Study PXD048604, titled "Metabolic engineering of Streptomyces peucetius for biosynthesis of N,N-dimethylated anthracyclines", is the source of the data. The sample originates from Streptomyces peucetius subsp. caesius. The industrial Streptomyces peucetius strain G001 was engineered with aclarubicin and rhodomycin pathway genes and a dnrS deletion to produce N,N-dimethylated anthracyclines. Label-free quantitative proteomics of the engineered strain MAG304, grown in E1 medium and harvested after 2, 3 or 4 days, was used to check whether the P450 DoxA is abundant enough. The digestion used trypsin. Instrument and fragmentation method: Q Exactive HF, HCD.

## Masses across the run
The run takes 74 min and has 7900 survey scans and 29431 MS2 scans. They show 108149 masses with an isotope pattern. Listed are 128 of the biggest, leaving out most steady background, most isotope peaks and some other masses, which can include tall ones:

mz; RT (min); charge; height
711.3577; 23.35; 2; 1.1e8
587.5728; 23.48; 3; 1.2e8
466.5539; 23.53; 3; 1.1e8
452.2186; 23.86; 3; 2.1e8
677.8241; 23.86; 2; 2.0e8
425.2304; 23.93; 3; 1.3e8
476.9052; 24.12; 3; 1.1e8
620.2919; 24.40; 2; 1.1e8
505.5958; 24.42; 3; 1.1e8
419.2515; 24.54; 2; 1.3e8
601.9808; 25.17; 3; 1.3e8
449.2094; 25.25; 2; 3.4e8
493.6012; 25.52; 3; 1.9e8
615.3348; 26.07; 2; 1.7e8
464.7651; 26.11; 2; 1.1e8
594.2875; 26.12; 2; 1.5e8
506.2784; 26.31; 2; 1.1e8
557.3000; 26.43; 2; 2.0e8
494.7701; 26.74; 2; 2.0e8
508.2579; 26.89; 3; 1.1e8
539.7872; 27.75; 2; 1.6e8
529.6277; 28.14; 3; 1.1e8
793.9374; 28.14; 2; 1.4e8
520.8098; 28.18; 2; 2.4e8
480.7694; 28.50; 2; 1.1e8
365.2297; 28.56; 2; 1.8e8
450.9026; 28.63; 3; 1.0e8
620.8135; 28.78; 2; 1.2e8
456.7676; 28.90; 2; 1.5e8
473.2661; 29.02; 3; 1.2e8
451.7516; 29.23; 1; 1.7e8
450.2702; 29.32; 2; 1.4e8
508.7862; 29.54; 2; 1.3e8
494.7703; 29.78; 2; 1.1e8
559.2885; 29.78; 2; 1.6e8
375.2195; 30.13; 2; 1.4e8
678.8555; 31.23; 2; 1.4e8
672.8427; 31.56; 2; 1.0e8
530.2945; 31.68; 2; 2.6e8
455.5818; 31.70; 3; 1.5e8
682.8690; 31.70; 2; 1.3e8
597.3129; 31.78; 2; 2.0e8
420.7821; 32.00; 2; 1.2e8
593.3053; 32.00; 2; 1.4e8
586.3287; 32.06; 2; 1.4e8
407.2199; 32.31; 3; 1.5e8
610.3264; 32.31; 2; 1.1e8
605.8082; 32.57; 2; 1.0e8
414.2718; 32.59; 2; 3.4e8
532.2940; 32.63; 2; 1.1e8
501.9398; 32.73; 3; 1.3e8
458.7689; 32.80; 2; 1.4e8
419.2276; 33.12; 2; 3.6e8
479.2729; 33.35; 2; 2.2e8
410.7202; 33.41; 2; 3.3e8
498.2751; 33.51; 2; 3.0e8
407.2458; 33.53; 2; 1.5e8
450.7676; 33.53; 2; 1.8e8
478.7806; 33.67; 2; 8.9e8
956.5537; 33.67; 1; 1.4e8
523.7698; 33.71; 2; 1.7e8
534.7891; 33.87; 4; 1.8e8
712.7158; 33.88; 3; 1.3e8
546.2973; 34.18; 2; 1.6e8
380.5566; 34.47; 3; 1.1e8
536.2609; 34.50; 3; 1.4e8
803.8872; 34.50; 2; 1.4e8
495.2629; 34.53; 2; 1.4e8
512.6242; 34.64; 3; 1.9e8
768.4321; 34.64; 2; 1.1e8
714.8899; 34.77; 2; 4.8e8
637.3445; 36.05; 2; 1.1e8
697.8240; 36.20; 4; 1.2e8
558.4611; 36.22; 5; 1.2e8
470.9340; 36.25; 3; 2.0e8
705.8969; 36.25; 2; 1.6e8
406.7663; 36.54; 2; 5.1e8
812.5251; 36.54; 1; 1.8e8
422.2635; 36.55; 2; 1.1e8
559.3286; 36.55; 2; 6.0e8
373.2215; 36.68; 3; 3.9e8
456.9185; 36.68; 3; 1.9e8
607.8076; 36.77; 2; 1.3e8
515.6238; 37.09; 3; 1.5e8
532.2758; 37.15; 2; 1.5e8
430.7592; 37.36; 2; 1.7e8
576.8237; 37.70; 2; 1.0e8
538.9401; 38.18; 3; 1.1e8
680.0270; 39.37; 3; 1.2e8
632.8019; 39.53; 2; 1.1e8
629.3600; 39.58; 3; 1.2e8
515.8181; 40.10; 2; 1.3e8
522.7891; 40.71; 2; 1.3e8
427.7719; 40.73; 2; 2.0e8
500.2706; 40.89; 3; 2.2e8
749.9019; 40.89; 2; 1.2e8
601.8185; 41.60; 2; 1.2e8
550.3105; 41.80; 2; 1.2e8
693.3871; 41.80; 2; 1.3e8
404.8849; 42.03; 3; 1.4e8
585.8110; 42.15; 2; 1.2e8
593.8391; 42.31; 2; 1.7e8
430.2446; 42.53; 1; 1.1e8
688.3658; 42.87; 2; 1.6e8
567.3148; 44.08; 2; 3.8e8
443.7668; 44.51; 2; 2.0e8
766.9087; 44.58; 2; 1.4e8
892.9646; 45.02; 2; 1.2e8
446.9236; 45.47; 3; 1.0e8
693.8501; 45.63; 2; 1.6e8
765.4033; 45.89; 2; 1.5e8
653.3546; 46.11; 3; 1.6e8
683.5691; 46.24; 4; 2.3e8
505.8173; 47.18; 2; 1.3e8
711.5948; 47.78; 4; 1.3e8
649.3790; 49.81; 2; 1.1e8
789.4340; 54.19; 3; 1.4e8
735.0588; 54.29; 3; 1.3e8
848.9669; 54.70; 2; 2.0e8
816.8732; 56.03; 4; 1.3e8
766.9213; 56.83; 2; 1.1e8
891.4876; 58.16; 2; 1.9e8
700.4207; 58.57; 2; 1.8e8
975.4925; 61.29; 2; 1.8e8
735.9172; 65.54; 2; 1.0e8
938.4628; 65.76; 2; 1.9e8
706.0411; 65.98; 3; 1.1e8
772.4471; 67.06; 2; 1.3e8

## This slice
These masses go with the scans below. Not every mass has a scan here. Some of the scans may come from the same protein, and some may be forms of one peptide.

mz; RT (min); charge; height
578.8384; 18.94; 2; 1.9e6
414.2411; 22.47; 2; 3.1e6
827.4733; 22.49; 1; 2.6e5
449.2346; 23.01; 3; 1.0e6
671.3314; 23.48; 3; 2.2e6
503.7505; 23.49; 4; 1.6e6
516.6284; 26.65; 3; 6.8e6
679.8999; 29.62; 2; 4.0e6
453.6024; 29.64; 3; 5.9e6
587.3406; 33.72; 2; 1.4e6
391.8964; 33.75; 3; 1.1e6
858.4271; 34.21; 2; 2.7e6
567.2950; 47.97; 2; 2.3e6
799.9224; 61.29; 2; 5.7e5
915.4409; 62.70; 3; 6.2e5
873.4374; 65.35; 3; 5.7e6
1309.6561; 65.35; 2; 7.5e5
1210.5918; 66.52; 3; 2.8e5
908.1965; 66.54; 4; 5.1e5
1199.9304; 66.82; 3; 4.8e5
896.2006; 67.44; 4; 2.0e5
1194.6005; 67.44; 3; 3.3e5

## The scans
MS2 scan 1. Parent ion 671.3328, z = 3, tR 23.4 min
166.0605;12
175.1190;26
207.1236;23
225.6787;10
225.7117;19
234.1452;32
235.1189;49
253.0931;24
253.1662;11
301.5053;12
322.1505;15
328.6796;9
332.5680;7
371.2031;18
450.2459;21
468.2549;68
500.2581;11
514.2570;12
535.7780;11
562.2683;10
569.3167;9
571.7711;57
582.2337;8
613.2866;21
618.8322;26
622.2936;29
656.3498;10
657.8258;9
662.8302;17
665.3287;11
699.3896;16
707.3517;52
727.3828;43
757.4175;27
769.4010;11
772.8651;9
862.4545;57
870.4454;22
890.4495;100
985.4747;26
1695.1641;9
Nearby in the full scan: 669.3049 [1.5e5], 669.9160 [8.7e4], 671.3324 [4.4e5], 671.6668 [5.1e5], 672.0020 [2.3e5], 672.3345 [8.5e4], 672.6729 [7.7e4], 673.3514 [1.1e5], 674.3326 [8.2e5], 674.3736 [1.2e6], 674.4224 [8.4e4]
Identified fragments: 207.1236 = internal PH-CO | 234.1452 = y(2) | 235.1189 = internal PH | 253.0931 = internal HD | 253.1662 = b(2)-NH3 | 322.1505 = internal PHS | 328.6796 = b(6)^2 | 371.2031 = y(3) | 450.2459 = y(4)-H2O | 468.2549 = y(4) | 514.2570 = b(9)^2 | 569.3167 = b(5) | 571.7711 = b(10)^2 | 613.2866 = b(11)-H2O^2 | 622.2936 = b(11)^2 | 656.3498 = b(6) | 662.8302 = b(12)-H2O^2 | 665.3287 = parent-H2O^3 | 699.3896 = a(7) | 707.3517 = b(13)^2 | 727.3828 = b(7) | 769.4010 = y(7) | 772.8651 = b(14)^2 | 862.4545 = a(8) | 870.4454 = y(8) | 890.4495 = b(8) | 985.4747 = y(9)
Peptide call: LRNANSAYHDTVAMPHSK [near certain, 99%]

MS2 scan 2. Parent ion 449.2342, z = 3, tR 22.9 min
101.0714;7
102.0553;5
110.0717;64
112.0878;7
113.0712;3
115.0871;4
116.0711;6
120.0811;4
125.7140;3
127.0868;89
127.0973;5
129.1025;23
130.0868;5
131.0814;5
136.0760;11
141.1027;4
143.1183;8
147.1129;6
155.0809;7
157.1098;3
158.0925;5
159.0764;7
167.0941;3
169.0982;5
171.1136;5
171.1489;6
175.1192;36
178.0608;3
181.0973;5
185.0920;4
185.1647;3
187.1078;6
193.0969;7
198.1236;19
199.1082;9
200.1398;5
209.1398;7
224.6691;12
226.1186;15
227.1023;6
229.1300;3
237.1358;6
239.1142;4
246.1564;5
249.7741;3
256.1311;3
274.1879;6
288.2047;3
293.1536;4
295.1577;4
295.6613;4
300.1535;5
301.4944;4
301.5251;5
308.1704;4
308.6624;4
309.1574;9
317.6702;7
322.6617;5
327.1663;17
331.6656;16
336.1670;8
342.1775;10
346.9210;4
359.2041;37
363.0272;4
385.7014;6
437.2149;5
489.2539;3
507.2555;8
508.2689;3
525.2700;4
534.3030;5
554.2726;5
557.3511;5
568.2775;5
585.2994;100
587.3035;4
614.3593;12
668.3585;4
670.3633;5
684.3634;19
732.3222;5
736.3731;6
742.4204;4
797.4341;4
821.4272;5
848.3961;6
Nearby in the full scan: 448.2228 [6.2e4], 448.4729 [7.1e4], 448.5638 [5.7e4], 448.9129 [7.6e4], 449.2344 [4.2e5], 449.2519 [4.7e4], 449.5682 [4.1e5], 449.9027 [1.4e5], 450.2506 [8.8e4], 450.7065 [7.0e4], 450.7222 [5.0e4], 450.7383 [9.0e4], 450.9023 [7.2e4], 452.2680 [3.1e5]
Identified fragments: nothing assigned
Peptide call: unknown

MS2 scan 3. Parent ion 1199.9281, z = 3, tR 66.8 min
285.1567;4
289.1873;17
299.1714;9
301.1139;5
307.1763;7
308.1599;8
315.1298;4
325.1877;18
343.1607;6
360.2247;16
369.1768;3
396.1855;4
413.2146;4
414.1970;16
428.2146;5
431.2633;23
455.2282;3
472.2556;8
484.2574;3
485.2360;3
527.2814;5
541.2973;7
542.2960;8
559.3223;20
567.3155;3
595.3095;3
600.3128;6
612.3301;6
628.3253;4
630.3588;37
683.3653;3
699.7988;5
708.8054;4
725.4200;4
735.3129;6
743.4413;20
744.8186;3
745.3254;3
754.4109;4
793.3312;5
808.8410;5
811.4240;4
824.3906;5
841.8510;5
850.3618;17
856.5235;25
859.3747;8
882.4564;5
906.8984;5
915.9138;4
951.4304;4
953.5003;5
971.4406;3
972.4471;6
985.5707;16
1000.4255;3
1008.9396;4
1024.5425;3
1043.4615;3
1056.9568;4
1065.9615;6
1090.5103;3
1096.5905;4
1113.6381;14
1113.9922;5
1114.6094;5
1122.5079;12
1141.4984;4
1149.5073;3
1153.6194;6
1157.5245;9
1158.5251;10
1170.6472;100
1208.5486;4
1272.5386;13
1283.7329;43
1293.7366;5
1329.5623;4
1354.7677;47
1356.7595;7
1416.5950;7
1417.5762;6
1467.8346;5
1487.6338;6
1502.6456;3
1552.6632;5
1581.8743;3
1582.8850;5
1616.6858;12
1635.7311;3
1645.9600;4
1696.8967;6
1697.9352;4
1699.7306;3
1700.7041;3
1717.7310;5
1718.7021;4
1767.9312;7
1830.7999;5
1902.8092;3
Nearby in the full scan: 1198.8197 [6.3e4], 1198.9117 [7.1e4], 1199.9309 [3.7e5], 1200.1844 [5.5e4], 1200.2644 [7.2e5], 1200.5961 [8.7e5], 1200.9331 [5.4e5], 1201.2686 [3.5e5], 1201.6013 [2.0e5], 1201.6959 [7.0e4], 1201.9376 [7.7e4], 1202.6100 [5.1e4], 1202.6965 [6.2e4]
Identified fragments: 285.1567 = internal AAAA | 289.1873 = y(3) | 299.1714 = internal NLA | 301.1139 = internal ADN | 307.1763 = b(3)-H2O | 308.1599 = b(3)-NH3 | 315.1298 = internal GQE | 325.1877 = b(3) | 343.1607 = internal DNL | 360.2247 = y(4) | 414.1970 = internal LADN | 428.2146 = internal IGQE | 431.2633 = y(5) | 455.2282 = b(4)-NH3 | 472.2556 = b(4) | 542.2960 = y(6)-NH3 | 559.3223 = y(6) | 600.3128 = b(5) | 630.3588 = y(7) | 699.7988 = b(12)-H2O^2 | 708.8054 = b(12)^2 | 725.4200 = y(15)-H2O^2 | 735.3129 = b(13)-H2O^2 | 743.4413 = y(8) | 808.8410 = b(14)^2 | 824.3906 = b(7) | 850.3618 = b(15)-H2O^2 | 856.5235 = y(9) | 859.3747 = b(15)^2 | 906.8984 = b(16)-H2O^2 | 915.9138 = b(16)^2 | 951.4304 = b(17)^2 | 971.4406 = b(8) | 985.5707 = y(10) | 1000.4255 = b(18)-NH3^2 | 1008.9396 = b(18)^2 | 1056.9568 = b(19)-H2O^2 | 1065.9615 = b(19)^2 | 1096.5905 = y(11)-NH3 | 1113.6381 = y(11) | 1113.9922 = b(20)-NH3^2 | 1122.5079 = b(20)^2 | 1149.5073 = b(21)-NH3^2 | 1153.6194 = y(12)-NH3 | 1157.5245 = b(9) | 1158.5251 = b(9) M+1 | 1170.6472 = y(12) | 1208.5486 = b(10)-CH4SO | 1272.5386 = b(10) | 1283.7329 = y(13) | 1329.5623 = b(11) | 1354.7677 = y(14) | 1416.5950 = b(12) | 1467.8346 = y(15) | 1487.6338 = b(13) | 1581.8743 = y(16) | 1582.8850 = y(16) M+1 | 1616.6858 = b(14) | 1696.8967 = y(17) | 1699.7306 = b(15)-H2O | 1700.7041 = b(15)-NH3 | 1717.7310 = b(15) | 1767.9312 = y(18) | 1830.7999 = b(16)
Peptide call: NPLFQSHM(+15.99)WDGSAETLADNLAIGQELLAQAAAAK [near certain, 99%]

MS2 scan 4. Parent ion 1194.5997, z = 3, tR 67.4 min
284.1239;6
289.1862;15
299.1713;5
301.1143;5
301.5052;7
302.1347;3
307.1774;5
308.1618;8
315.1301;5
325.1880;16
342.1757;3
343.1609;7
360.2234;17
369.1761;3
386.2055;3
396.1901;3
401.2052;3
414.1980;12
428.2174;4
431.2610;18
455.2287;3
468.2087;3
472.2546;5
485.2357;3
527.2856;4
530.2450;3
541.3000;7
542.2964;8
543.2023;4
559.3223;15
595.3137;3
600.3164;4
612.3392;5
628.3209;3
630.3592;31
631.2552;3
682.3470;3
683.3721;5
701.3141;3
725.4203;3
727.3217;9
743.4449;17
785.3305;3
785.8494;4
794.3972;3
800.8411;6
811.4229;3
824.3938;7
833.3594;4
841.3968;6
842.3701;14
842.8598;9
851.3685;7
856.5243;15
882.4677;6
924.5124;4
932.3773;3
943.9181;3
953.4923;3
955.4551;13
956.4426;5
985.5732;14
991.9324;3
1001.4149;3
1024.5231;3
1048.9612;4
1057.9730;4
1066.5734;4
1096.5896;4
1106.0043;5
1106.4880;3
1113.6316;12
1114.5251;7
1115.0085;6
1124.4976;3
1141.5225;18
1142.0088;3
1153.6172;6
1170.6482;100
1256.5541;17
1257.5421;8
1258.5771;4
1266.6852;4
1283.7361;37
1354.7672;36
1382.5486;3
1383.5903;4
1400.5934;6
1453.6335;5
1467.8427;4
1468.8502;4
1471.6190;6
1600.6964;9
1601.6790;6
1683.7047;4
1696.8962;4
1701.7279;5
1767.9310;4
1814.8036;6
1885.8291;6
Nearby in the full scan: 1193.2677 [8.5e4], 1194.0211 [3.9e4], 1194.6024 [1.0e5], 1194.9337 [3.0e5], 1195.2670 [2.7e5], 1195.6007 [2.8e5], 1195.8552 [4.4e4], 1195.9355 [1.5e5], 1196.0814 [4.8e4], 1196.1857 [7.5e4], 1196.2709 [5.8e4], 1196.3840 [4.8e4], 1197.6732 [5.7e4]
Compared with scan 3, this peptide measures about 15.99 Da lighter. The peaks in common include scan 3's y(10), y(11), y(12), y(13), y(14), y(15), y(17) and y(18). Shifted by that mass: that scan's b(8) to 955.4551, b(9) to 1141.5225, b(10) to 1256.5541, b(12) to 1400.5934, b(13) to 1471.6190.
Identified fragments: 284.1239 = internal AET-H2O | 289.1862 = y(3) | 299.1713 = internal NLA | 301.1143 = internal ADN | 302.1347 = internal AET | 307.1774 = b(3)-H2O | 308.1618 = b(3)-NH3 | 315.1301 = internal GQE | 325.1880 = b(3) | 342.1757 = internal AQAA | 343.1609 = internal DNL | 360.2234 = y(4) | 401.2052 = internal TLAD | 414.1980 = internal LADN | 431.2610 = y(5) | 455.2287 = b(4)-NH3 | 472.2546 = b(4) | 542.2964 = y(6)-NH3 | 559.3223 = y(6) | 600.3164 = b(5) | 630.3592 = y(7) | 725.4203 = y(15)-H2O^2 | 727.3217 = b(13)-H2O^2 | 743.4449 = y(8) | 800.8411 = b(14)^2 | 824.3938 = b(7) | 842.3701 = b(15)-H2O^2 | 842.8598 = b(15)-NH3^2 | 851.3685 = b(15)^2 | 856.5243 = y(9) | 955.4551 = b(8) | 985.5732 = y(10) | 991.9324 = b(18)-H2O^2 | 1048.9612 = b(19)-H2O^2 | 1057.9730 = b(19)^2 | 1096.5896 = y(11)-NH3 | 1106.0043 = b(20)-NH3^2 | 1113.6316 = y(11) | 1114.5251 = b(20)^2 | 1124.4976 = b(9)-NH3 | 1141.5225 = b(9) | 1153.6172 = y(12)-NH3 | 1170.6482 = y(12) | 1256.5541 = b(10) | 1266.6852 = y(13)-NH3 | 1283.7361 = y(13) | 1354.7672 = y(14) | 1383.5903 = b(12)-NH3 | 1400.5934 = b(12) | 1453.6335 = b(13)-H2O | 1467.8427 = y(15) | 1468.8502 = y(15) M+1 | 1471.6190 = b(13) | 1600.6964 = b(14) | 1683.7047 = b(15)-H2O | 1696.8962 = y(17) | 1701.7279 = b(15) | 1767.9310 = y(18) | 1814.8036 = b(16) | 1885.8291 = b(17)
Peptide call: NPLFQSHMWDGSAETLADNLAIGQELLAQAAAAK [near certain, 99%]

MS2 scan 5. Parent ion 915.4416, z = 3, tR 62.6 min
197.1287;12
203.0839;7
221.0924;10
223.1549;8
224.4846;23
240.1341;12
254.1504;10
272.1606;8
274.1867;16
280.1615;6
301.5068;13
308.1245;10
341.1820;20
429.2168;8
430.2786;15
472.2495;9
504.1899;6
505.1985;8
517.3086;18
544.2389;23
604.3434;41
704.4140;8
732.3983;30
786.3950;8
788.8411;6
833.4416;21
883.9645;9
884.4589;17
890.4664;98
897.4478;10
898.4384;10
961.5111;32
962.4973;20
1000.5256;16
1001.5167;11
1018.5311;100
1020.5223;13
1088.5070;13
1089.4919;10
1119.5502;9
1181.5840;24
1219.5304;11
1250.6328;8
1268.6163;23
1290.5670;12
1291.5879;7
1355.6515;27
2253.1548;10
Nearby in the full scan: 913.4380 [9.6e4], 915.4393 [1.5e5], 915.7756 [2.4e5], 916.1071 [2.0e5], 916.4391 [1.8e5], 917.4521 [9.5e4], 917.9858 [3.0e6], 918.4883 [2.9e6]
Identified fragments: 197.1287 = internal PV | 203.0839 = internal MA | 221.0924 = internal YG | 254.1504 = b(3)-H2O | 272.1606 = b(3) | 274.1867 = y(2) | 308.1245 = internal SYG | 341.1820 = b(4)-H2O | 429.2168 = internal PVTM | 430.2786 = y(4) | 472.2495 = y(10)-H2O^2 | 504.1899 = internal DWMA | 517.3086 = y(5) | 544.2389 = internal PVTMD | 604.3434 = y(6) | 732.3983 = y(7) | 833.4416 = y(8) | 890.4664 = y(9) | 961.5111 = y(10) | 1000.5256 = y(11)-H2O | 1001.5167 = y(11)-NH3 | 1018.5311 = y(11) | 1088.5070 = b(10) | 1181.5840 = y(12) | 1219.5304 = b(11) | 1250.6328 = y(13)-H2O | 1268.6163 = y(13) | 1290.5670 = b(12) | 1355.6515 = y(14)
Peptide call: ALSSPVTMDWMAVSSYGAGTQSSGVVR [near certain, 99%]

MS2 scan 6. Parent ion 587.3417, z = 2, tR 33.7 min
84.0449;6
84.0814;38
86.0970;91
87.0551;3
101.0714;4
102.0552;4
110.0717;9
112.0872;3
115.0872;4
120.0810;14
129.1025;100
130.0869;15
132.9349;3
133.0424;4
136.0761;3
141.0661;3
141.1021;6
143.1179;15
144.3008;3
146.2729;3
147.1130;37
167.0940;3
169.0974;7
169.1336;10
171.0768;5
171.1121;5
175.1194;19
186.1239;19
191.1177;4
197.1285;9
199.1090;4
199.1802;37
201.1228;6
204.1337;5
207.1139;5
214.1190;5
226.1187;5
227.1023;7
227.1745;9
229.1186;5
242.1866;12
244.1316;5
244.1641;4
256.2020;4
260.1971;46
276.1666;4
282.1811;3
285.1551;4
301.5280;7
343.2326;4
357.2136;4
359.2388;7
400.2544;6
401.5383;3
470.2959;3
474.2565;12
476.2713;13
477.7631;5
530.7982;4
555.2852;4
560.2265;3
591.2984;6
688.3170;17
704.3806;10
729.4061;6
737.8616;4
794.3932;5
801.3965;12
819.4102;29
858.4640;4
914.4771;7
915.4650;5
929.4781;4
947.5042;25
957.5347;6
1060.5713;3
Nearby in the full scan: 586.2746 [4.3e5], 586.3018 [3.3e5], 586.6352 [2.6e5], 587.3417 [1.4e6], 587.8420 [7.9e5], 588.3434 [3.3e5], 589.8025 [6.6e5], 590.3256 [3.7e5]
Identified fragments: 84.0814 = Imm-K-NH3 | 86.0970 = Imm-L/I | 129.1025 = y(1)-H2O | 130.0869 = y(1)-NH3 | 147.1130 = y(1) | 199.1802 = a(2) | 201.1228 = internal DL-CO | 227.1745 = b(2) | 229.1186 = internal DL | 242.1866 = y(2)-H2O | 260.1971 = y(2) | 357.2136 = y(3)-H2O | 470.2959 = b(4) | 474.2565 = y(8)^2 | 476.2713 = y(4) | 530.7982 = y(9)^2 | 591.2984 = y(5) | 704.3806 = y(6) | 801.3965 = y(7)-H2O | 819.4102 = y(7) | 914.4771 = b(8) | 947.5042 = y(8)
Peptide call: ILKDLDTDIK [near certain, 99%]

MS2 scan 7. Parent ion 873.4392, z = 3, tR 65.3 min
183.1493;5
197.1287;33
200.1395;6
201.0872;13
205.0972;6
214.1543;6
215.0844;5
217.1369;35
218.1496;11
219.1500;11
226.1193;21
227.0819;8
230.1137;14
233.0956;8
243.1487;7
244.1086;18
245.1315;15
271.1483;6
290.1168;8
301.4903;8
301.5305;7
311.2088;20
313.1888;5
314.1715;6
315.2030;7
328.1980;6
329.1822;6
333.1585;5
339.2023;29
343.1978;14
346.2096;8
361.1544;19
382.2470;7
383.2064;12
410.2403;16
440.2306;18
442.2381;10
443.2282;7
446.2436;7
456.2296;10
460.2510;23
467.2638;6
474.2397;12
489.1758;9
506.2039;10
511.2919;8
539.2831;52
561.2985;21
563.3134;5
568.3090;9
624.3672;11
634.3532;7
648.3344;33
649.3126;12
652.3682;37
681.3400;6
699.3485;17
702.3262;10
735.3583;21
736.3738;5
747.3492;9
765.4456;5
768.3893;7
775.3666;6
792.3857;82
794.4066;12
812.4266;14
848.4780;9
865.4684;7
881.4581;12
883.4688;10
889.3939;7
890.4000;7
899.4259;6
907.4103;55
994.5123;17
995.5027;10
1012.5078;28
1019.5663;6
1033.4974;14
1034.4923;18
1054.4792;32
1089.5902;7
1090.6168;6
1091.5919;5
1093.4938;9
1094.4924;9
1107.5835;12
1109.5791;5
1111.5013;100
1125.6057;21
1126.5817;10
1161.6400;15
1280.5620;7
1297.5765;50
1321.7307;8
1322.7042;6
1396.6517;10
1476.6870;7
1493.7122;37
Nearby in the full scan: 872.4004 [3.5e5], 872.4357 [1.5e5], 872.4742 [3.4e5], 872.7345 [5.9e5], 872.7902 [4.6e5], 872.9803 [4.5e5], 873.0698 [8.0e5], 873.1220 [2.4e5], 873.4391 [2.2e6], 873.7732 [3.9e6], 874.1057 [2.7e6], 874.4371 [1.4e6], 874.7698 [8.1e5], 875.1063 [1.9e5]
Identified fragments: 197.1287 = internal PV | 200.1395 = y(2)-H2O | 201.0872 = internal AE | 205.0972 = internal GF | 215.0844 = internal MT-H2O | 217.1369 = a(2) | 218.1496 = y(2) | 226.1193 = internal GAP | 230.1137 = internal TGA | 233.0956 = internal MT | 244.1086 = internal WG | 245.1315 = b(2) | 290.1168 = internal MTG | 313.1888 = internal AGLA | 314.1715 = internal LAE | 328.1980 = y(3)-H2O | 329.1822 = y(3)-NH3 | 339.2023 = internal PAGL | 346.2096 = y(3) | 361.1544 = internal MTGA | 383.2064 = internal PVW | 410.2403 = internal PAGLA | 440.2306 = internal PVWG | 442.2381 = y(4)-H2O | 443.2282 = y(4)-NH3 | 446.2436 = a(5) | 456.2296 = b(5)-H2O | 460.2510 = y(4) | 474.2397 = b(5) | 506.2039 = internal WGFD | 539.2831 = internal PAGLAE | 561.2985 = y(5) | 648.3344 = y(6) | 681.3400 = b(8)-H2O | 699.3485 = b(8) | 702.3262 = internal PVWGFD | 735.3583 = y(7) | 747.3492 = y(14)^2 | 775.3666 = y(8)-NH3 | 792.3857 = y(8) | 812.4266 = b(9) | 865.4684 = b(10)-H2O | 883.4688 = b(10) | 889.3939 = y(9)-H2O | 890.4000 = y(9)-H2O M+1 | 907.4103 = y(9) | 994.5123 = b(11)-H2O | 1012.5078 = b(11) | 1054.4792 = y(10) | 1093.4938 = y(11)-H2O | 1094.4924 = y(11)-H2O M+1 | 1107.5835 = b(12)-H2O | 1111.5013 = y(11) | 1125.6057 = b(12) | 1280.5620 = y(12)-NH3 | 1297.5765 = y(12) | 1321.7307 = b(14) | 1396.6517 = y(13) | 1476.6870 = y(14)-NH3 | 1493.7122 = y(14)
Peptide call: IMTGAPAGLAELPVWGFDGSSTNQAK [near certain, 99%]

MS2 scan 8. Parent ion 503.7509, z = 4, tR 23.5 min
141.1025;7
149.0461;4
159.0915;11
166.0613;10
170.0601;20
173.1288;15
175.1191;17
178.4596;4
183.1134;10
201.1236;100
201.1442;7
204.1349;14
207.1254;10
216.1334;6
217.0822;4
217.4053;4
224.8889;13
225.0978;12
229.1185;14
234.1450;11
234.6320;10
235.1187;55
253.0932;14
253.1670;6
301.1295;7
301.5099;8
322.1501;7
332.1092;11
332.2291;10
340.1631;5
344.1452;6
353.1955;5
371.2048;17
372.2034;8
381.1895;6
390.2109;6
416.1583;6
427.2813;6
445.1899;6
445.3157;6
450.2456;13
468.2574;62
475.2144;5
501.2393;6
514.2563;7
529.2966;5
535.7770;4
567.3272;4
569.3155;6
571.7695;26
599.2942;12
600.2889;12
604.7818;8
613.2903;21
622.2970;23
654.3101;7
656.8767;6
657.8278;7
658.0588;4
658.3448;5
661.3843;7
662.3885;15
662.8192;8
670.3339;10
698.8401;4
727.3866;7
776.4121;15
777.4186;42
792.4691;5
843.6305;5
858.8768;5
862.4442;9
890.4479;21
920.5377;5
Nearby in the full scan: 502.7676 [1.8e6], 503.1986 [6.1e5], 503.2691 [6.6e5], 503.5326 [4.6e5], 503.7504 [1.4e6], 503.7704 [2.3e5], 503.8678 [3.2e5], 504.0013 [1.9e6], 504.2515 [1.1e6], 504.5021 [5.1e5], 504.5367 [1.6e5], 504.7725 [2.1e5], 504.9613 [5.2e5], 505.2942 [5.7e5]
Same neutral mass as scan 1, in a different charge state and at about the same time. Shared peaks include scan 1's b(7), b(8), b(9)^2, b(10)^2, b(11)^2, y(2), y(3) and y(4).
Identified fragments: 216.1334 = y(2)-H2O | 234.1450 = y(2) | 234.6320 = y(4)^2 | 253.1670 = b(2)-NH3 | 322.1501 = internal PHS | 353.1955 = y(3)-H2O | 371.2048 = y(3) | 416.1583 = internal YHD | 450.2456 = y(4)-H2O | 468.2574 = y(4) | 514.2563 = b(9)^2 | 569.3155 = b(5) | 571.7695 = b(10)^2 | 599.2942 = y(5) | 613.2903 = b(11)-H2O^2 | 622.2970 = b(11)^2 | 662.8192 = b(12)-H2O^2 | 670.3339 = y(6) | 698.8401 = b(13)-NH3^2 | 727.3866 = b(7) | 890.4479 = b(8)
Peptide call: LRNANSAYHDTVAMPHSK [near certain, 99%]

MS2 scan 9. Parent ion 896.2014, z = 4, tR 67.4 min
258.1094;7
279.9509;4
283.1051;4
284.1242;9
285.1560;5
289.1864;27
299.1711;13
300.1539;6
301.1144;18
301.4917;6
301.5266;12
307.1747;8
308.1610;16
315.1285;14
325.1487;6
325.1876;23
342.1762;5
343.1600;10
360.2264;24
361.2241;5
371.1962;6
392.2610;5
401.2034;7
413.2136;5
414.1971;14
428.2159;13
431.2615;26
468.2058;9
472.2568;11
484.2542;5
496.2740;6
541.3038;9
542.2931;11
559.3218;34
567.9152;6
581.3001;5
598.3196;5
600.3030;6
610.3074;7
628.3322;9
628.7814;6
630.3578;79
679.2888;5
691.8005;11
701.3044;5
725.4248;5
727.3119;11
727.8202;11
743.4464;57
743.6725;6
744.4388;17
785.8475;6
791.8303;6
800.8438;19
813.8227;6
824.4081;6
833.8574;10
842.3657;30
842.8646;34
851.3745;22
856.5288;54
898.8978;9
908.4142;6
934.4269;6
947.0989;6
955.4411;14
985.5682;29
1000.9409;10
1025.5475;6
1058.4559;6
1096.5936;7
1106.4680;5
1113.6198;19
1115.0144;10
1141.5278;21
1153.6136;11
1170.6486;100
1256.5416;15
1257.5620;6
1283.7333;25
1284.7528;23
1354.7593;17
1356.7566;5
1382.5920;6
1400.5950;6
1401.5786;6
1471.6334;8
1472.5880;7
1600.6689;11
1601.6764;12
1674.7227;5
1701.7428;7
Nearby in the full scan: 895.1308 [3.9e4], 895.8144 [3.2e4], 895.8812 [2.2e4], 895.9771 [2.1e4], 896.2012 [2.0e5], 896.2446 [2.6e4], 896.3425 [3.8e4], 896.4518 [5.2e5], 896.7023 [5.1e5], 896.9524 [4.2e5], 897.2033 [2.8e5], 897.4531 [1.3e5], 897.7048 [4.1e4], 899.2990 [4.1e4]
The same neutral mass as scan 4, in a different charge state and at about the same time. The peaks in common include scan 4's y(7), y(8), y(9), y(10), y(11), y(12), y(13) and y(14).
Identified fragments: 258.1094 = internal QE | 285.1560 = internal AAAA | 289.1864 = y(3) | 299.1711 = internal NLA | 300.1539 = internal LAD | 301.1144 = internal ADN | 307.1747 = b(3)-H2O | 308.1610 = b(3)-NH3 | 315.1285 = internal GQE | 325.1876 = b(3) | 342.1762 = internal AQAA | 343.1600 = internal DNL | 360.2264 = y(4) | 401.2034 = internal TLAD | 414.1971 = internal LADN | 428.2159 = internal IGQE | 431.2615 = y(5) | 472.2568 = b(4) | 542.2931 = y(6)-NH3 | 559.3218 = y(6) | 600.3030 = b(5) | 628.7814 = b(10)^2 | 630.3578 = y(7) | 691.8005 = b(12)-H2O^2 | 725.4248 = y(15)-H2O^2 | 727.3119 = b(13)-H2O^2 | 727.8202 = b(13)-NH3^2 | 743.4464 = y(8) | 791.8303 = b(14)-H2O^2 | 800.8438 = b(14)^2 | 824.4081 = b(7) | 842.3657 = b(15)-H2O^2 | 842.8646 = b(15)-NH3^2 | 851.3745 = b(15)^2 | 856.5288 = y(9) | 898.8978 = b(16)-H2O^2 | 934.4269 = b(17)-H2O^2 | 955.4411 = b(8) | 985.5682 = y(10) | 1000.9409 = b(18)^2 | 1096.5936 = y(11)-NH3 | 1113.6198 = y(11) | 1141.5278 = b(9) | 1153.6136 = y(12)-NH3 | 1170.6486 = y(12) | 1256.5416 = b(10) | 1283.7333 = y(13) | 1354.7593 = y(14) | 1382.5920 = b(12)-H2O | 1400.5950 = b(12) | 1471.6334 = b(13) | 1600.6689 = b(14) | 1601.6764 = b(14) M+1 | 1701.7428 = b(15)
Peptide call: NPLFQSHMWDGSAETLADNLAIGQELLAQAAAAK [near certain, 99%]

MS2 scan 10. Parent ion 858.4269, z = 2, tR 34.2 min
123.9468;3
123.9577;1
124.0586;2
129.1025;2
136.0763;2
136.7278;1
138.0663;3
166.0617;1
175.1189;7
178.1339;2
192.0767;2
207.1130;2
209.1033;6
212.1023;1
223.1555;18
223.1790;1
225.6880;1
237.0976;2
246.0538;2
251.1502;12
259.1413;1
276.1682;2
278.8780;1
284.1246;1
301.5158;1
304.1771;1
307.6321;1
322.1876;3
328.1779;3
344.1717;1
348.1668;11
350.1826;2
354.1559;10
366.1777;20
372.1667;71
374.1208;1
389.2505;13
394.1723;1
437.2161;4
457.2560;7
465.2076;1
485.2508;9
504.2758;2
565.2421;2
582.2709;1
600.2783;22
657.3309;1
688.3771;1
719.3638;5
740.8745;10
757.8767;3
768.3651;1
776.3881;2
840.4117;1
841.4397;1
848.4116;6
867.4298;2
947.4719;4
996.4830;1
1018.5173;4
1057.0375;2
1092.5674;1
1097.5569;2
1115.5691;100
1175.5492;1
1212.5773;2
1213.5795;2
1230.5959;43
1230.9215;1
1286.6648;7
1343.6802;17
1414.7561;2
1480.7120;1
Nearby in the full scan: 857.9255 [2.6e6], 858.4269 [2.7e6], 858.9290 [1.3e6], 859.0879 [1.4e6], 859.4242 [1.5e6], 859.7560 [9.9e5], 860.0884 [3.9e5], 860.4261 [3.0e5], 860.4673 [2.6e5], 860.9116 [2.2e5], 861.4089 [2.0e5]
Identified fragments: 136.0763 = Imm-Y | 175.1189 = y(1) | 207.1130 = a(2) | 209.1033 = internal AH | 223.1555 = internal HI-CO | 251.1502 = internal HI | 259.1413 = y(2)-NH3 | 276.1682 = y(2) | 284.1246 = internal DPA | 322.1876 = internal AHI | 344.1717 = a(3) | 354.1559 = b(3)-H2O | 366.1777 = internal HID | 372.1667 = b(3) | 389.2505 = y(3) | 437.2161 = internal AHID | 457.2560 = a(4) | 485.2508 = b(4) | 504.2758 = y(4) | 582.2709 = b(5)-H2O | 600.2783 = b(5) | 719.3638 = y(6) | 740.8745 = y(13)^2 | 768.3651 = b(7) | 776.3881 = y(14)^2 | 848.4116 = y(7) | 867.4298 = b(8) | 947.4719 = y(8) | 996.4830 = b(9) | 1018.5173 = y(9) | 1097.5569 = y(10)-H2O | 1115.5691 = y(10) | 1212.5773 = y(11)-H2O | 1213.5795 = y(11)-NH3 | 1230.5959 = y(11) | 1343.6802 = y(12)
Peptide call: YAHIDPAVEQSDLTR selected as M+1 [near certain, 99%]

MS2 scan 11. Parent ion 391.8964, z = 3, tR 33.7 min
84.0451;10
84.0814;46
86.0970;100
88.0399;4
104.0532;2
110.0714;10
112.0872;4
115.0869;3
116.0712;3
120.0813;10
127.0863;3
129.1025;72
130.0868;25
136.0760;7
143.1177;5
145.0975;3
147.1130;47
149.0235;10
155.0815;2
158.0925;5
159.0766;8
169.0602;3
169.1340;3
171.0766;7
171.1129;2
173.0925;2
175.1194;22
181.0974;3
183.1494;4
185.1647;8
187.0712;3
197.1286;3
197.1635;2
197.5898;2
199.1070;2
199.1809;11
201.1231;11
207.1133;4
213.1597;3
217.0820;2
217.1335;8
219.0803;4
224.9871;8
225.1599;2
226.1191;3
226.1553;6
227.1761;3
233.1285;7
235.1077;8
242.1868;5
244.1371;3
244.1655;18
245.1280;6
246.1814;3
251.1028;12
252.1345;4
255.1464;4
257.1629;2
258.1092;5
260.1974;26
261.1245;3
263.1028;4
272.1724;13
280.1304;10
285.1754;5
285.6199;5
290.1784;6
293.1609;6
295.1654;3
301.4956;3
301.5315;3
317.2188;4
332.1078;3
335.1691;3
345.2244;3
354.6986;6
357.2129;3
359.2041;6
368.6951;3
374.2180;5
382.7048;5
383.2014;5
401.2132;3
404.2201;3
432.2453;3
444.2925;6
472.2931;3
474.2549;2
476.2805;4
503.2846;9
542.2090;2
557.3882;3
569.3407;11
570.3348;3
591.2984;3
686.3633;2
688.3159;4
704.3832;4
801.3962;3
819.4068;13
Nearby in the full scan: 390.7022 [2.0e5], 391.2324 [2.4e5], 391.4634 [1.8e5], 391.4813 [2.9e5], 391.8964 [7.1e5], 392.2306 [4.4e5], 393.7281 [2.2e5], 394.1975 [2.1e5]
Same neutral mass as scan 6, in a different charge state and at about the same time. Recurring here: scan 6's b(2), y(1), y(2), y(5), y(6), y(7) and y(8)^2.
Identified fragments: 84.0814 = Imm-K-NH3 | 86.0970 = Imm-L/I | 88.0399 = Imm-D | 129.1025 = y(1)-H2O | 130.0868 = y(1)-NH3 | 147.1130 = y(1) | 169.1340 = b(3)-H2O^2 | 199.1809 = a(2) | 227.1761 = b(2) | 242.1868 = y(2)-H2O | 260.1974 = y(2) | 332.1078 = internal DTD | 357.2129 = y(3)-H2O | 474.2549 = y(8)^2 | 591.2984 = y(5) | 704.3832 = y(6) | 801.3962 = y(7)-H2O | 819.4068 = y(7)
Peptide call: ILKDLDTDIK [near certain, 99%]

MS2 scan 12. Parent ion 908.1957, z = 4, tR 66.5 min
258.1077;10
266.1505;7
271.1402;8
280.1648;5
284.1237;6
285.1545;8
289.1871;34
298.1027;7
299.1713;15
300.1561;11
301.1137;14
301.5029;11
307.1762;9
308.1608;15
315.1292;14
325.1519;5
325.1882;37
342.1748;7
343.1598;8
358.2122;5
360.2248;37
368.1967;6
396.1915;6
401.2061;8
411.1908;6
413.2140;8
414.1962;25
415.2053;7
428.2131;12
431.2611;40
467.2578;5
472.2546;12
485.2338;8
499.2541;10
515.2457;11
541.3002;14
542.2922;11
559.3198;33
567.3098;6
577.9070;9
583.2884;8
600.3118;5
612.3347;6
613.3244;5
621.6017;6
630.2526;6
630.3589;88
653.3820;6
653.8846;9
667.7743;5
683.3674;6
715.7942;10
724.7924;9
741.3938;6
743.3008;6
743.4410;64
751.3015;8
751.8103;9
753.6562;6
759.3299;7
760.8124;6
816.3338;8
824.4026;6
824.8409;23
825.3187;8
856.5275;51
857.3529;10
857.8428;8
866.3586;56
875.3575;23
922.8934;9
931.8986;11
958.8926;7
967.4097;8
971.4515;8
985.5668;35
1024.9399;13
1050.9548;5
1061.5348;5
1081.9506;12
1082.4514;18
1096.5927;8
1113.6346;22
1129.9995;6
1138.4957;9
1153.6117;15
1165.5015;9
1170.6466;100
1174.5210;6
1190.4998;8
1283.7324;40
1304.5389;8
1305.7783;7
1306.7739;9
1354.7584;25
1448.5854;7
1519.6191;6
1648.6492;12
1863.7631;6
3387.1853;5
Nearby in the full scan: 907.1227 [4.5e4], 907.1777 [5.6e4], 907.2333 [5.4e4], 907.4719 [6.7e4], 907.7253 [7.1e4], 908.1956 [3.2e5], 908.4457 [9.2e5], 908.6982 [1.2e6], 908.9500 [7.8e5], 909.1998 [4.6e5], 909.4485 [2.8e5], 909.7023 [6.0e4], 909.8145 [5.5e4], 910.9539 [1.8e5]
Relative to scan 3, the neutral mass is about 31.99 Da heavier. Shared peaks include that scan's y(7), y(8), y(9), y(10), y(11), y(12), y(13) and y(14). Moved by the same mass, divided by the ion's charge: scan 3's b(10) to 1304.5389, b(12) to 1448.5854, b(12)^2 to 724.7924, b(13) to 1519.6191, b(14) to 1648.6492.
Identified fragments: 258.1077 = internal QE | 271.1402 = internal AQA | 280.1648 = y(6)^2 | 285.1545 = internal AAAA | 289.1871 = y(3) | 299.1713 = internal NLA | 300.1561 = internal LAD | 301.1137 = internal ADN | 307.1762 = b(3)-H2O | 308.1608 = b(3)-NH3 | 315.1292 = internal GQE | 325.1882 = b(3) | 342.1748 = internal AQAA | 343.1598 = internal DNL | 358.2122 = internal PLF | 360.2248 = y(4) | 401.2061 = internal TLAD | 414.1962 = internal LADN | 428.2131 = internal IGQE | 431.2611 = y(5) | 472.2546 = b(4) | 542.2922 = y(6)-NH3 | 559.3198 = y(6) | 583.2884 = b(5)-NH3 | 600.3118 = b(5) | 613.3244 = y(7)-NH3 | 630.3589 = y(7) | 715.7942 = b(12)-H2O^2 | 724.7924 = b(12)^2 | 743.4410 = y(8) | 751.3015 = b(13)-H2O^2 | 751.8103 = b(13)-NH3^2 | 816.3338 = b(14)-NH3^2 | 824.4026 = b(7) | 824.8409 = b(14)^2 | 856.5275 = y(9) | 866.3586 = b(15)-H2O^2 | 875.3575 = b(15)^2 | 922.8934 = b(16)-H2O^2 | 931.8986 = b(16)^2 | 958.8926 = b(17)-NH3^2 | 967.4097 = b(17)^2 | 971.4515 = b(8) | 985.5668 = y(10) | 1024.9399 = b(18)^2 | 1081.9506 = b(19)^2 | 1082.4514 = b(19)^2 M+1 | 1096.5927 = y(11)-NH3 | 1113.6346 = y(11) | 1129.9995 = b(20)-NH3^2 | 1138.4957 = b(20)^2 | 1153.6117 = y(12)-NH3 | 1165.5015 = b(21)-NH3^2 | 1170.6466 = y(12) | 1283.7324 = y(13) | 1304.5389 = b(10) | 1354.7584 = y(14) | 1448.5854 = b(12) | 1519.6191 = b(13) | 1648.6492 = b(14)
Peptide call: NPLFQSHM(+15.99)W(+31.99)DGSAETLADNLAIGQELLAQAAAAK [very likely, 85%]; else anything else [long shot, 15%]

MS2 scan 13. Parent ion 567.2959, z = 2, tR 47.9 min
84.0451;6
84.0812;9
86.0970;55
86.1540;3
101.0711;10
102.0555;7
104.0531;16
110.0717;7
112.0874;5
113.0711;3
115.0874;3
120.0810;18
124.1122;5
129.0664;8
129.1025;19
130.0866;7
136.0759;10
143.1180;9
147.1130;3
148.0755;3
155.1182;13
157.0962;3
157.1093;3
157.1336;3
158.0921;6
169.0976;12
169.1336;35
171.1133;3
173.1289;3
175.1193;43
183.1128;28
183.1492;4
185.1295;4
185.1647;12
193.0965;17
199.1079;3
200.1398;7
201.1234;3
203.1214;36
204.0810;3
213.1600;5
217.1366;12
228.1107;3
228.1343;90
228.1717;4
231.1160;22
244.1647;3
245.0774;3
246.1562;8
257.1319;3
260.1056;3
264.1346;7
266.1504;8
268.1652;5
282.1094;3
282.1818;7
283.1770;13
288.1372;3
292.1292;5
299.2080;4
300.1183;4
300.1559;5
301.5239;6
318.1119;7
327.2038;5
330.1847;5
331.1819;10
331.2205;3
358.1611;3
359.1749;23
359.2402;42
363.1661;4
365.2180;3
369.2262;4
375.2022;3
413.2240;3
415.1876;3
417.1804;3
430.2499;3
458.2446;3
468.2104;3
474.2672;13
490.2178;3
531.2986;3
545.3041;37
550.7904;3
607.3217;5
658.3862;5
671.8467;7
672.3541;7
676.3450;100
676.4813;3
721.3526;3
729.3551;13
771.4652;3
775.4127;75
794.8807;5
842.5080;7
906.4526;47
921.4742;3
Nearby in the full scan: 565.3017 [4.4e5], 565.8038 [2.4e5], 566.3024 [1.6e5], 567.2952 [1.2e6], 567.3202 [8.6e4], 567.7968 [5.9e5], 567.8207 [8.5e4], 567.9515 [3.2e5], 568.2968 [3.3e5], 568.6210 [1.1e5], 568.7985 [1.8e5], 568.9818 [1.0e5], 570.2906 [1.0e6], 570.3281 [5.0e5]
Identified fragments: 86.0970 = Imm-L/I | 101.0711 = a(2) | 104.0531 = Imm-M | 112.0874 = Imm-R-NH3 | 129.0664 = b(2) | 143.1180 = internal AV-CO | 157.1093 = y(1)-H2O | 157.1336 = internal LA-CO | 158.0921 = y(1)-NH3 | 171.1133 = internal AV | 175.1193 = y(1) | 185.1295 = internal LA | 200.1398 = a(3) | 203.1214 = internal VM-CO | 228.1343 = b(3) | 231.1160 = internal VM | 246.1562 = y(2) | 300.1559 = internal ADL | 318.1119 = internal MAD | 330.1847 = internal VMV | 331.1819 = a(4) | 359.1749 = b(4) | 359.2402 = y(3) | 417.1804 = internal VMAD | 430.2499 = a(5) | 458.2446 = b(5) | 474.2672 = y(4) | 545.3041 = y(5) | 676.3450 = y(6) | 775.4127 = y(7) | 906.4526 = y(8)
Peptide call: GAVMVMADLAR [near certain, 99%]

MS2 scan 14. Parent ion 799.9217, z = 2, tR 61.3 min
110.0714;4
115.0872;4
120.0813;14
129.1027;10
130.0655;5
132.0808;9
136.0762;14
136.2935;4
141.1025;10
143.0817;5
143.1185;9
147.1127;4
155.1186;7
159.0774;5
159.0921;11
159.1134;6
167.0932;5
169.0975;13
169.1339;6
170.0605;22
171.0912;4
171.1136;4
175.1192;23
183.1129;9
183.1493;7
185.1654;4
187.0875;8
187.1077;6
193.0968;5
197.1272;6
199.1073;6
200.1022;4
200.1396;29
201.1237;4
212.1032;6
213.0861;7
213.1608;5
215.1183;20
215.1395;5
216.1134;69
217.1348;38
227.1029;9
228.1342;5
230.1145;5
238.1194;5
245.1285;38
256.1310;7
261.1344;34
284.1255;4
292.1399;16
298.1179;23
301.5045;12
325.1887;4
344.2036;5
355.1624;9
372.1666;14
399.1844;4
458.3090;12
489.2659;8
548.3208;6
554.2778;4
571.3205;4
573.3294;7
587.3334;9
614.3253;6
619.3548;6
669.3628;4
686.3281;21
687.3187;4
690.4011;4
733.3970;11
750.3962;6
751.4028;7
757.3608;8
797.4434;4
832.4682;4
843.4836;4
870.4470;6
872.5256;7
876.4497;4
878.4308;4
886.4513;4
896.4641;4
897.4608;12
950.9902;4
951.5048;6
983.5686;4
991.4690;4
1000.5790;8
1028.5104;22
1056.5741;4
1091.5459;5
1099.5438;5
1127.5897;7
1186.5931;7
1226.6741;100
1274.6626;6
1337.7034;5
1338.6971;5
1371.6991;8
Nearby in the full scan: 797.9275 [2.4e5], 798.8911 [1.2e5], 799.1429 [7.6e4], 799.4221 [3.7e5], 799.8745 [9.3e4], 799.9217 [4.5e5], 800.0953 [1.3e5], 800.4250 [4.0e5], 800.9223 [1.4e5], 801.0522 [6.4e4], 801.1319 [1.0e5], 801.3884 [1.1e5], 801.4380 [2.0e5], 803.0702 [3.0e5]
Identified fragments: 110.0714 = Imm-H | 120.0813 = Imm-F | 136.0762 = Imm-Y | 200.1396 = a(2) | 228.1342 = b(2) | 325.1887 = b(3) | 571.3205 = b(5) | 686.3281 = y(6) | 757.3608 = y(7) | 870.4470 = y(8) | 1028.5104 = y(10) | 1127.5897 = y(11) | 1274.6626 = y(12) | 1371.6991 = y(13)
Peptide call: NLPFVGTLAPH(+57.02)VYGG [long shot, 35%]; else anything else [likely, 65%]

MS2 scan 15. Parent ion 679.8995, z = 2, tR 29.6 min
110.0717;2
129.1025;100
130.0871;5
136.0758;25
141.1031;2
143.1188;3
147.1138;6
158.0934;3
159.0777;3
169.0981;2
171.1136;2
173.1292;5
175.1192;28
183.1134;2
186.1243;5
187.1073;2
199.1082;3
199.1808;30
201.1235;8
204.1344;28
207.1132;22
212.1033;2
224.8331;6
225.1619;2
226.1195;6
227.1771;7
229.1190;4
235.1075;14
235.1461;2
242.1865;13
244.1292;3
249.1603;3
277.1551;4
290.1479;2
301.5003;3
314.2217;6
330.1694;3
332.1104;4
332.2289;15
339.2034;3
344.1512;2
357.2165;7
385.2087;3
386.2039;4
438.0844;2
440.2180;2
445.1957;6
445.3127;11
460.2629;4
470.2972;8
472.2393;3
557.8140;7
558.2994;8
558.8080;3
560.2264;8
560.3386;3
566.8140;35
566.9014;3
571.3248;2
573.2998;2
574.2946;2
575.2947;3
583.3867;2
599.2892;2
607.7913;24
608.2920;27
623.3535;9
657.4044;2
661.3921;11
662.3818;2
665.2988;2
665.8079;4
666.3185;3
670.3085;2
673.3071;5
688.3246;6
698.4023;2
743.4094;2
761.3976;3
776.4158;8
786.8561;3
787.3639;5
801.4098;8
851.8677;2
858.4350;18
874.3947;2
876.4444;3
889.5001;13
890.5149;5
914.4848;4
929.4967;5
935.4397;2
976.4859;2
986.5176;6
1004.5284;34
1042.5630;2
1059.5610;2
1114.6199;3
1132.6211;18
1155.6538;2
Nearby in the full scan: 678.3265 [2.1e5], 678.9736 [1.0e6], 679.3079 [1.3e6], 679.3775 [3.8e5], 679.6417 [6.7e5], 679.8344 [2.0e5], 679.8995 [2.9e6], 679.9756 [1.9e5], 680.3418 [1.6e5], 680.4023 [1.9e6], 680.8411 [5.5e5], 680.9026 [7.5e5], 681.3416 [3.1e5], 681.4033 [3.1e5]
Relative to scan 6, this peptide measures about 185.12 Da heavier. The peaks in common include that scan's b(2), b(4), b(8) and y(1). Moved by the same mass: scan 6's y(2) to 445.3127 (y(4) here), y(4) to 661.3921 (y(6) here), y(5) to 776.4158 (y(7) here), y(6) to 889.5001 (y(8) here), y(7) to 1004.5284 (y(9) here).
Identified fragments: 129.1025 = y(1)-H2O | 130.0871 = y(1)-NH3 | 147.1138 = y(1) | 186.1243 = y(2)-H2O | 187.1073 = y(2)-NH3 | 199.1808 = a(2) | 204.1344 = y(2) | 227.1771 = b(2) | 332.1104 = internal DTD | 332.2289 = y(3) | 357.2165 = internal LKD | 445.1957 = internal DLDT | 445.3127 = y(4) | 470.2972 = b(4) | 472.2393 = internal KDLD | 557.8140 = y(10)-H2O^2 | 558.2994 = y(10)-NH3^2 | 560.3386 = y(5) | 566.8140 = y(10)^2 | 583.3867 = b(5) | 623.3535 = y(11)^2 | 661.3921 = y(6) | 698.4023 = b(6) | 776.4158 = y(7) | 889.5001 = y(8) | 914.4848 = b(8) | 986.5176 = y(9)-H2O | 1004.5284 = y(9) | 1114.6199 = y(10)-H2O | 1132.6211 = y(10) | 1155.6538 = b(10)
Peptide call: ILKDLDTDIKGK [near certain, 99%]

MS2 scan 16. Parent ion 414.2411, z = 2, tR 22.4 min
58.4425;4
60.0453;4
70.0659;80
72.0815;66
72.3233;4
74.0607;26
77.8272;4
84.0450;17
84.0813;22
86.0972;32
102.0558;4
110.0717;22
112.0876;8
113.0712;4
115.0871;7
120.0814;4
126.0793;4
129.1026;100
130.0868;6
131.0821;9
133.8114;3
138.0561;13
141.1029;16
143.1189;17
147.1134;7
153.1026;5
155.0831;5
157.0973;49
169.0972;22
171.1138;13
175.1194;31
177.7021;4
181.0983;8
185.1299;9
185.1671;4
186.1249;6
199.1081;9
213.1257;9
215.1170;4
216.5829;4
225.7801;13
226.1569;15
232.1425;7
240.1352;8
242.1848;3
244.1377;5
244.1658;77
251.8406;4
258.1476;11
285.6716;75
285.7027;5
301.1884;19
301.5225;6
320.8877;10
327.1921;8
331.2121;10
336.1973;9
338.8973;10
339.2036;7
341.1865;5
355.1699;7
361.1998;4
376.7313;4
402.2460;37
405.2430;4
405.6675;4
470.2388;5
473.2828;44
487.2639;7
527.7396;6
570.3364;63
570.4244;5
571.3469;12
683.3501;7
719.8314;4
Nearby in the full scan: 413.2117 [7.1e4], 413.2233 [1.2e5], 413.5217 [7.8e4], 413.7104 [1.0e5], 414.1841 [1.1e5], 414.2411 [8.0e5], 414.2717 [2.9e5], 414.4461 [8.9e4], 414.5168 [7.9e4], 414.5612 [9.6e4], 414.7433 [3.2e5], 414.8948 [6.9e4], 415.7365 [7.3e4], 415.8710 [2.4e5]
Identified fragments: 70.0659 = Imm-P | 72.0815 = Imm-V | 74.0607 = Imm-T | 112.0876 = Imm-R-NH3 | 129.1026 = a(2) | 141.1029 = internal PA-CO | 143.1189 = internal AV-CO | 157.0973 = b(2) | 169.0972 = internal PA | 171.1138 = internal AV | 175.1194 = y(1) | 181.0983 = internal TP-H2O | 199.1081 = internal TP | 215.1170 = y(2)-NH3 | 232.1425 = y(2) | 240.1352 = b(3)-H2O | 258.1476 = b(3) | 285.6716 = y(6)^2 | 327.1921 = y(7)-H2O^2 | 331.2121 = y(3) | 336.1973 = y(7)^2 | 339.2036 = internal PAAV | 402.2460 = y(4) | 473.2828 = y(5) | 570.3364 = y(6)
Peptide call: GVTPAAVGR [near certain, 99%]

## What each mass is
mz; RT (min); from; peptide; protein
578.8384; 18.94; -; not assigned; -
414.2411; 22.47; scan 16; GVTPAAVGR; -
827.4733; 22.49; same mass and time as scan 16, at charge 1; GVTPAAVGR; -
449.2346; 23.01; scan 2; not assigned; -
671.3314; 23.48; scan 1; LRNANSAYHDTVAMPHSK; -
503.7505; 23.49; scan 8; LRNANSAYHDTVAMPHSK; -
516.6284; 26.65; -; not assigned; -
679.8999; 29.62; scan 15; ILKDLDTDIKGK; hpt
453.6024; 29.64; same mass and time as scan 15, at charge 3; ILKDLDTDIKGK; hpt
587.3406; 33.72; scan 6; ILKDLDTDIK; hpt
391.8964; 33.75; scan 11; ILKDLDTDIK; hpt
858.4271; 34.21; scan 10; YAHIDPAVEQSDLTR selected as M+1; -
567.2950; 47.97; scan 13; GAVMVMADLAR; hpt
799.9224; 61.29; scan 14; NLPFVGTLAPH(+57.02)VYGG (only a guess); hpt, if the peptide is right
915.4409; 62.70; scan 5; ALSSPVTMDWMAVSSYGAGTQSSGVVR; hpt
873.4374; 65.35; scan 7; IMTGAPAGLAELPVWGFDGSSTNQAK; -
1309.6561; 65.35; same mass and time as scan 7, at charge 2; IMTGAPAGLAELPVWGFDGSSTNQAK; -
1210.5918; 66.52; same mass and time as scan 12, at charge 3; NPLFQSHM(+15.99)W(+31.99)DGSAETLADNLAIGQELLAQAAAAK; -
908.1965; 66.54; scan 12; NPLFQSHM(+15.99)W(+31.99)DGSAETLADNLAIGQELLAQAAAAK; -
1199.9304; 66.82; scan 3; NPLFQSHM(+15.99)WDGSAETLADNLAIGQELLAQAAAAK; -
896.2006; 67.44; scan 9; NPLFQSHMWDGSAETLADNLAIGQELLAQAAAAK; -
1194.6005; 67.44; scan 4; NPLFQSHMWDGSAETLADNLAIGQELLAQAAAAK; -

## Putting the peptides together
- Scans 5, 6, 11, 13 and 15: 4 peptides of Hypoxanthine phosphoribosyltransferase (hpt, A0ABY6IHT0). These scans cover residues 43-92 of its 179 residues. Scan 14 may belong here too.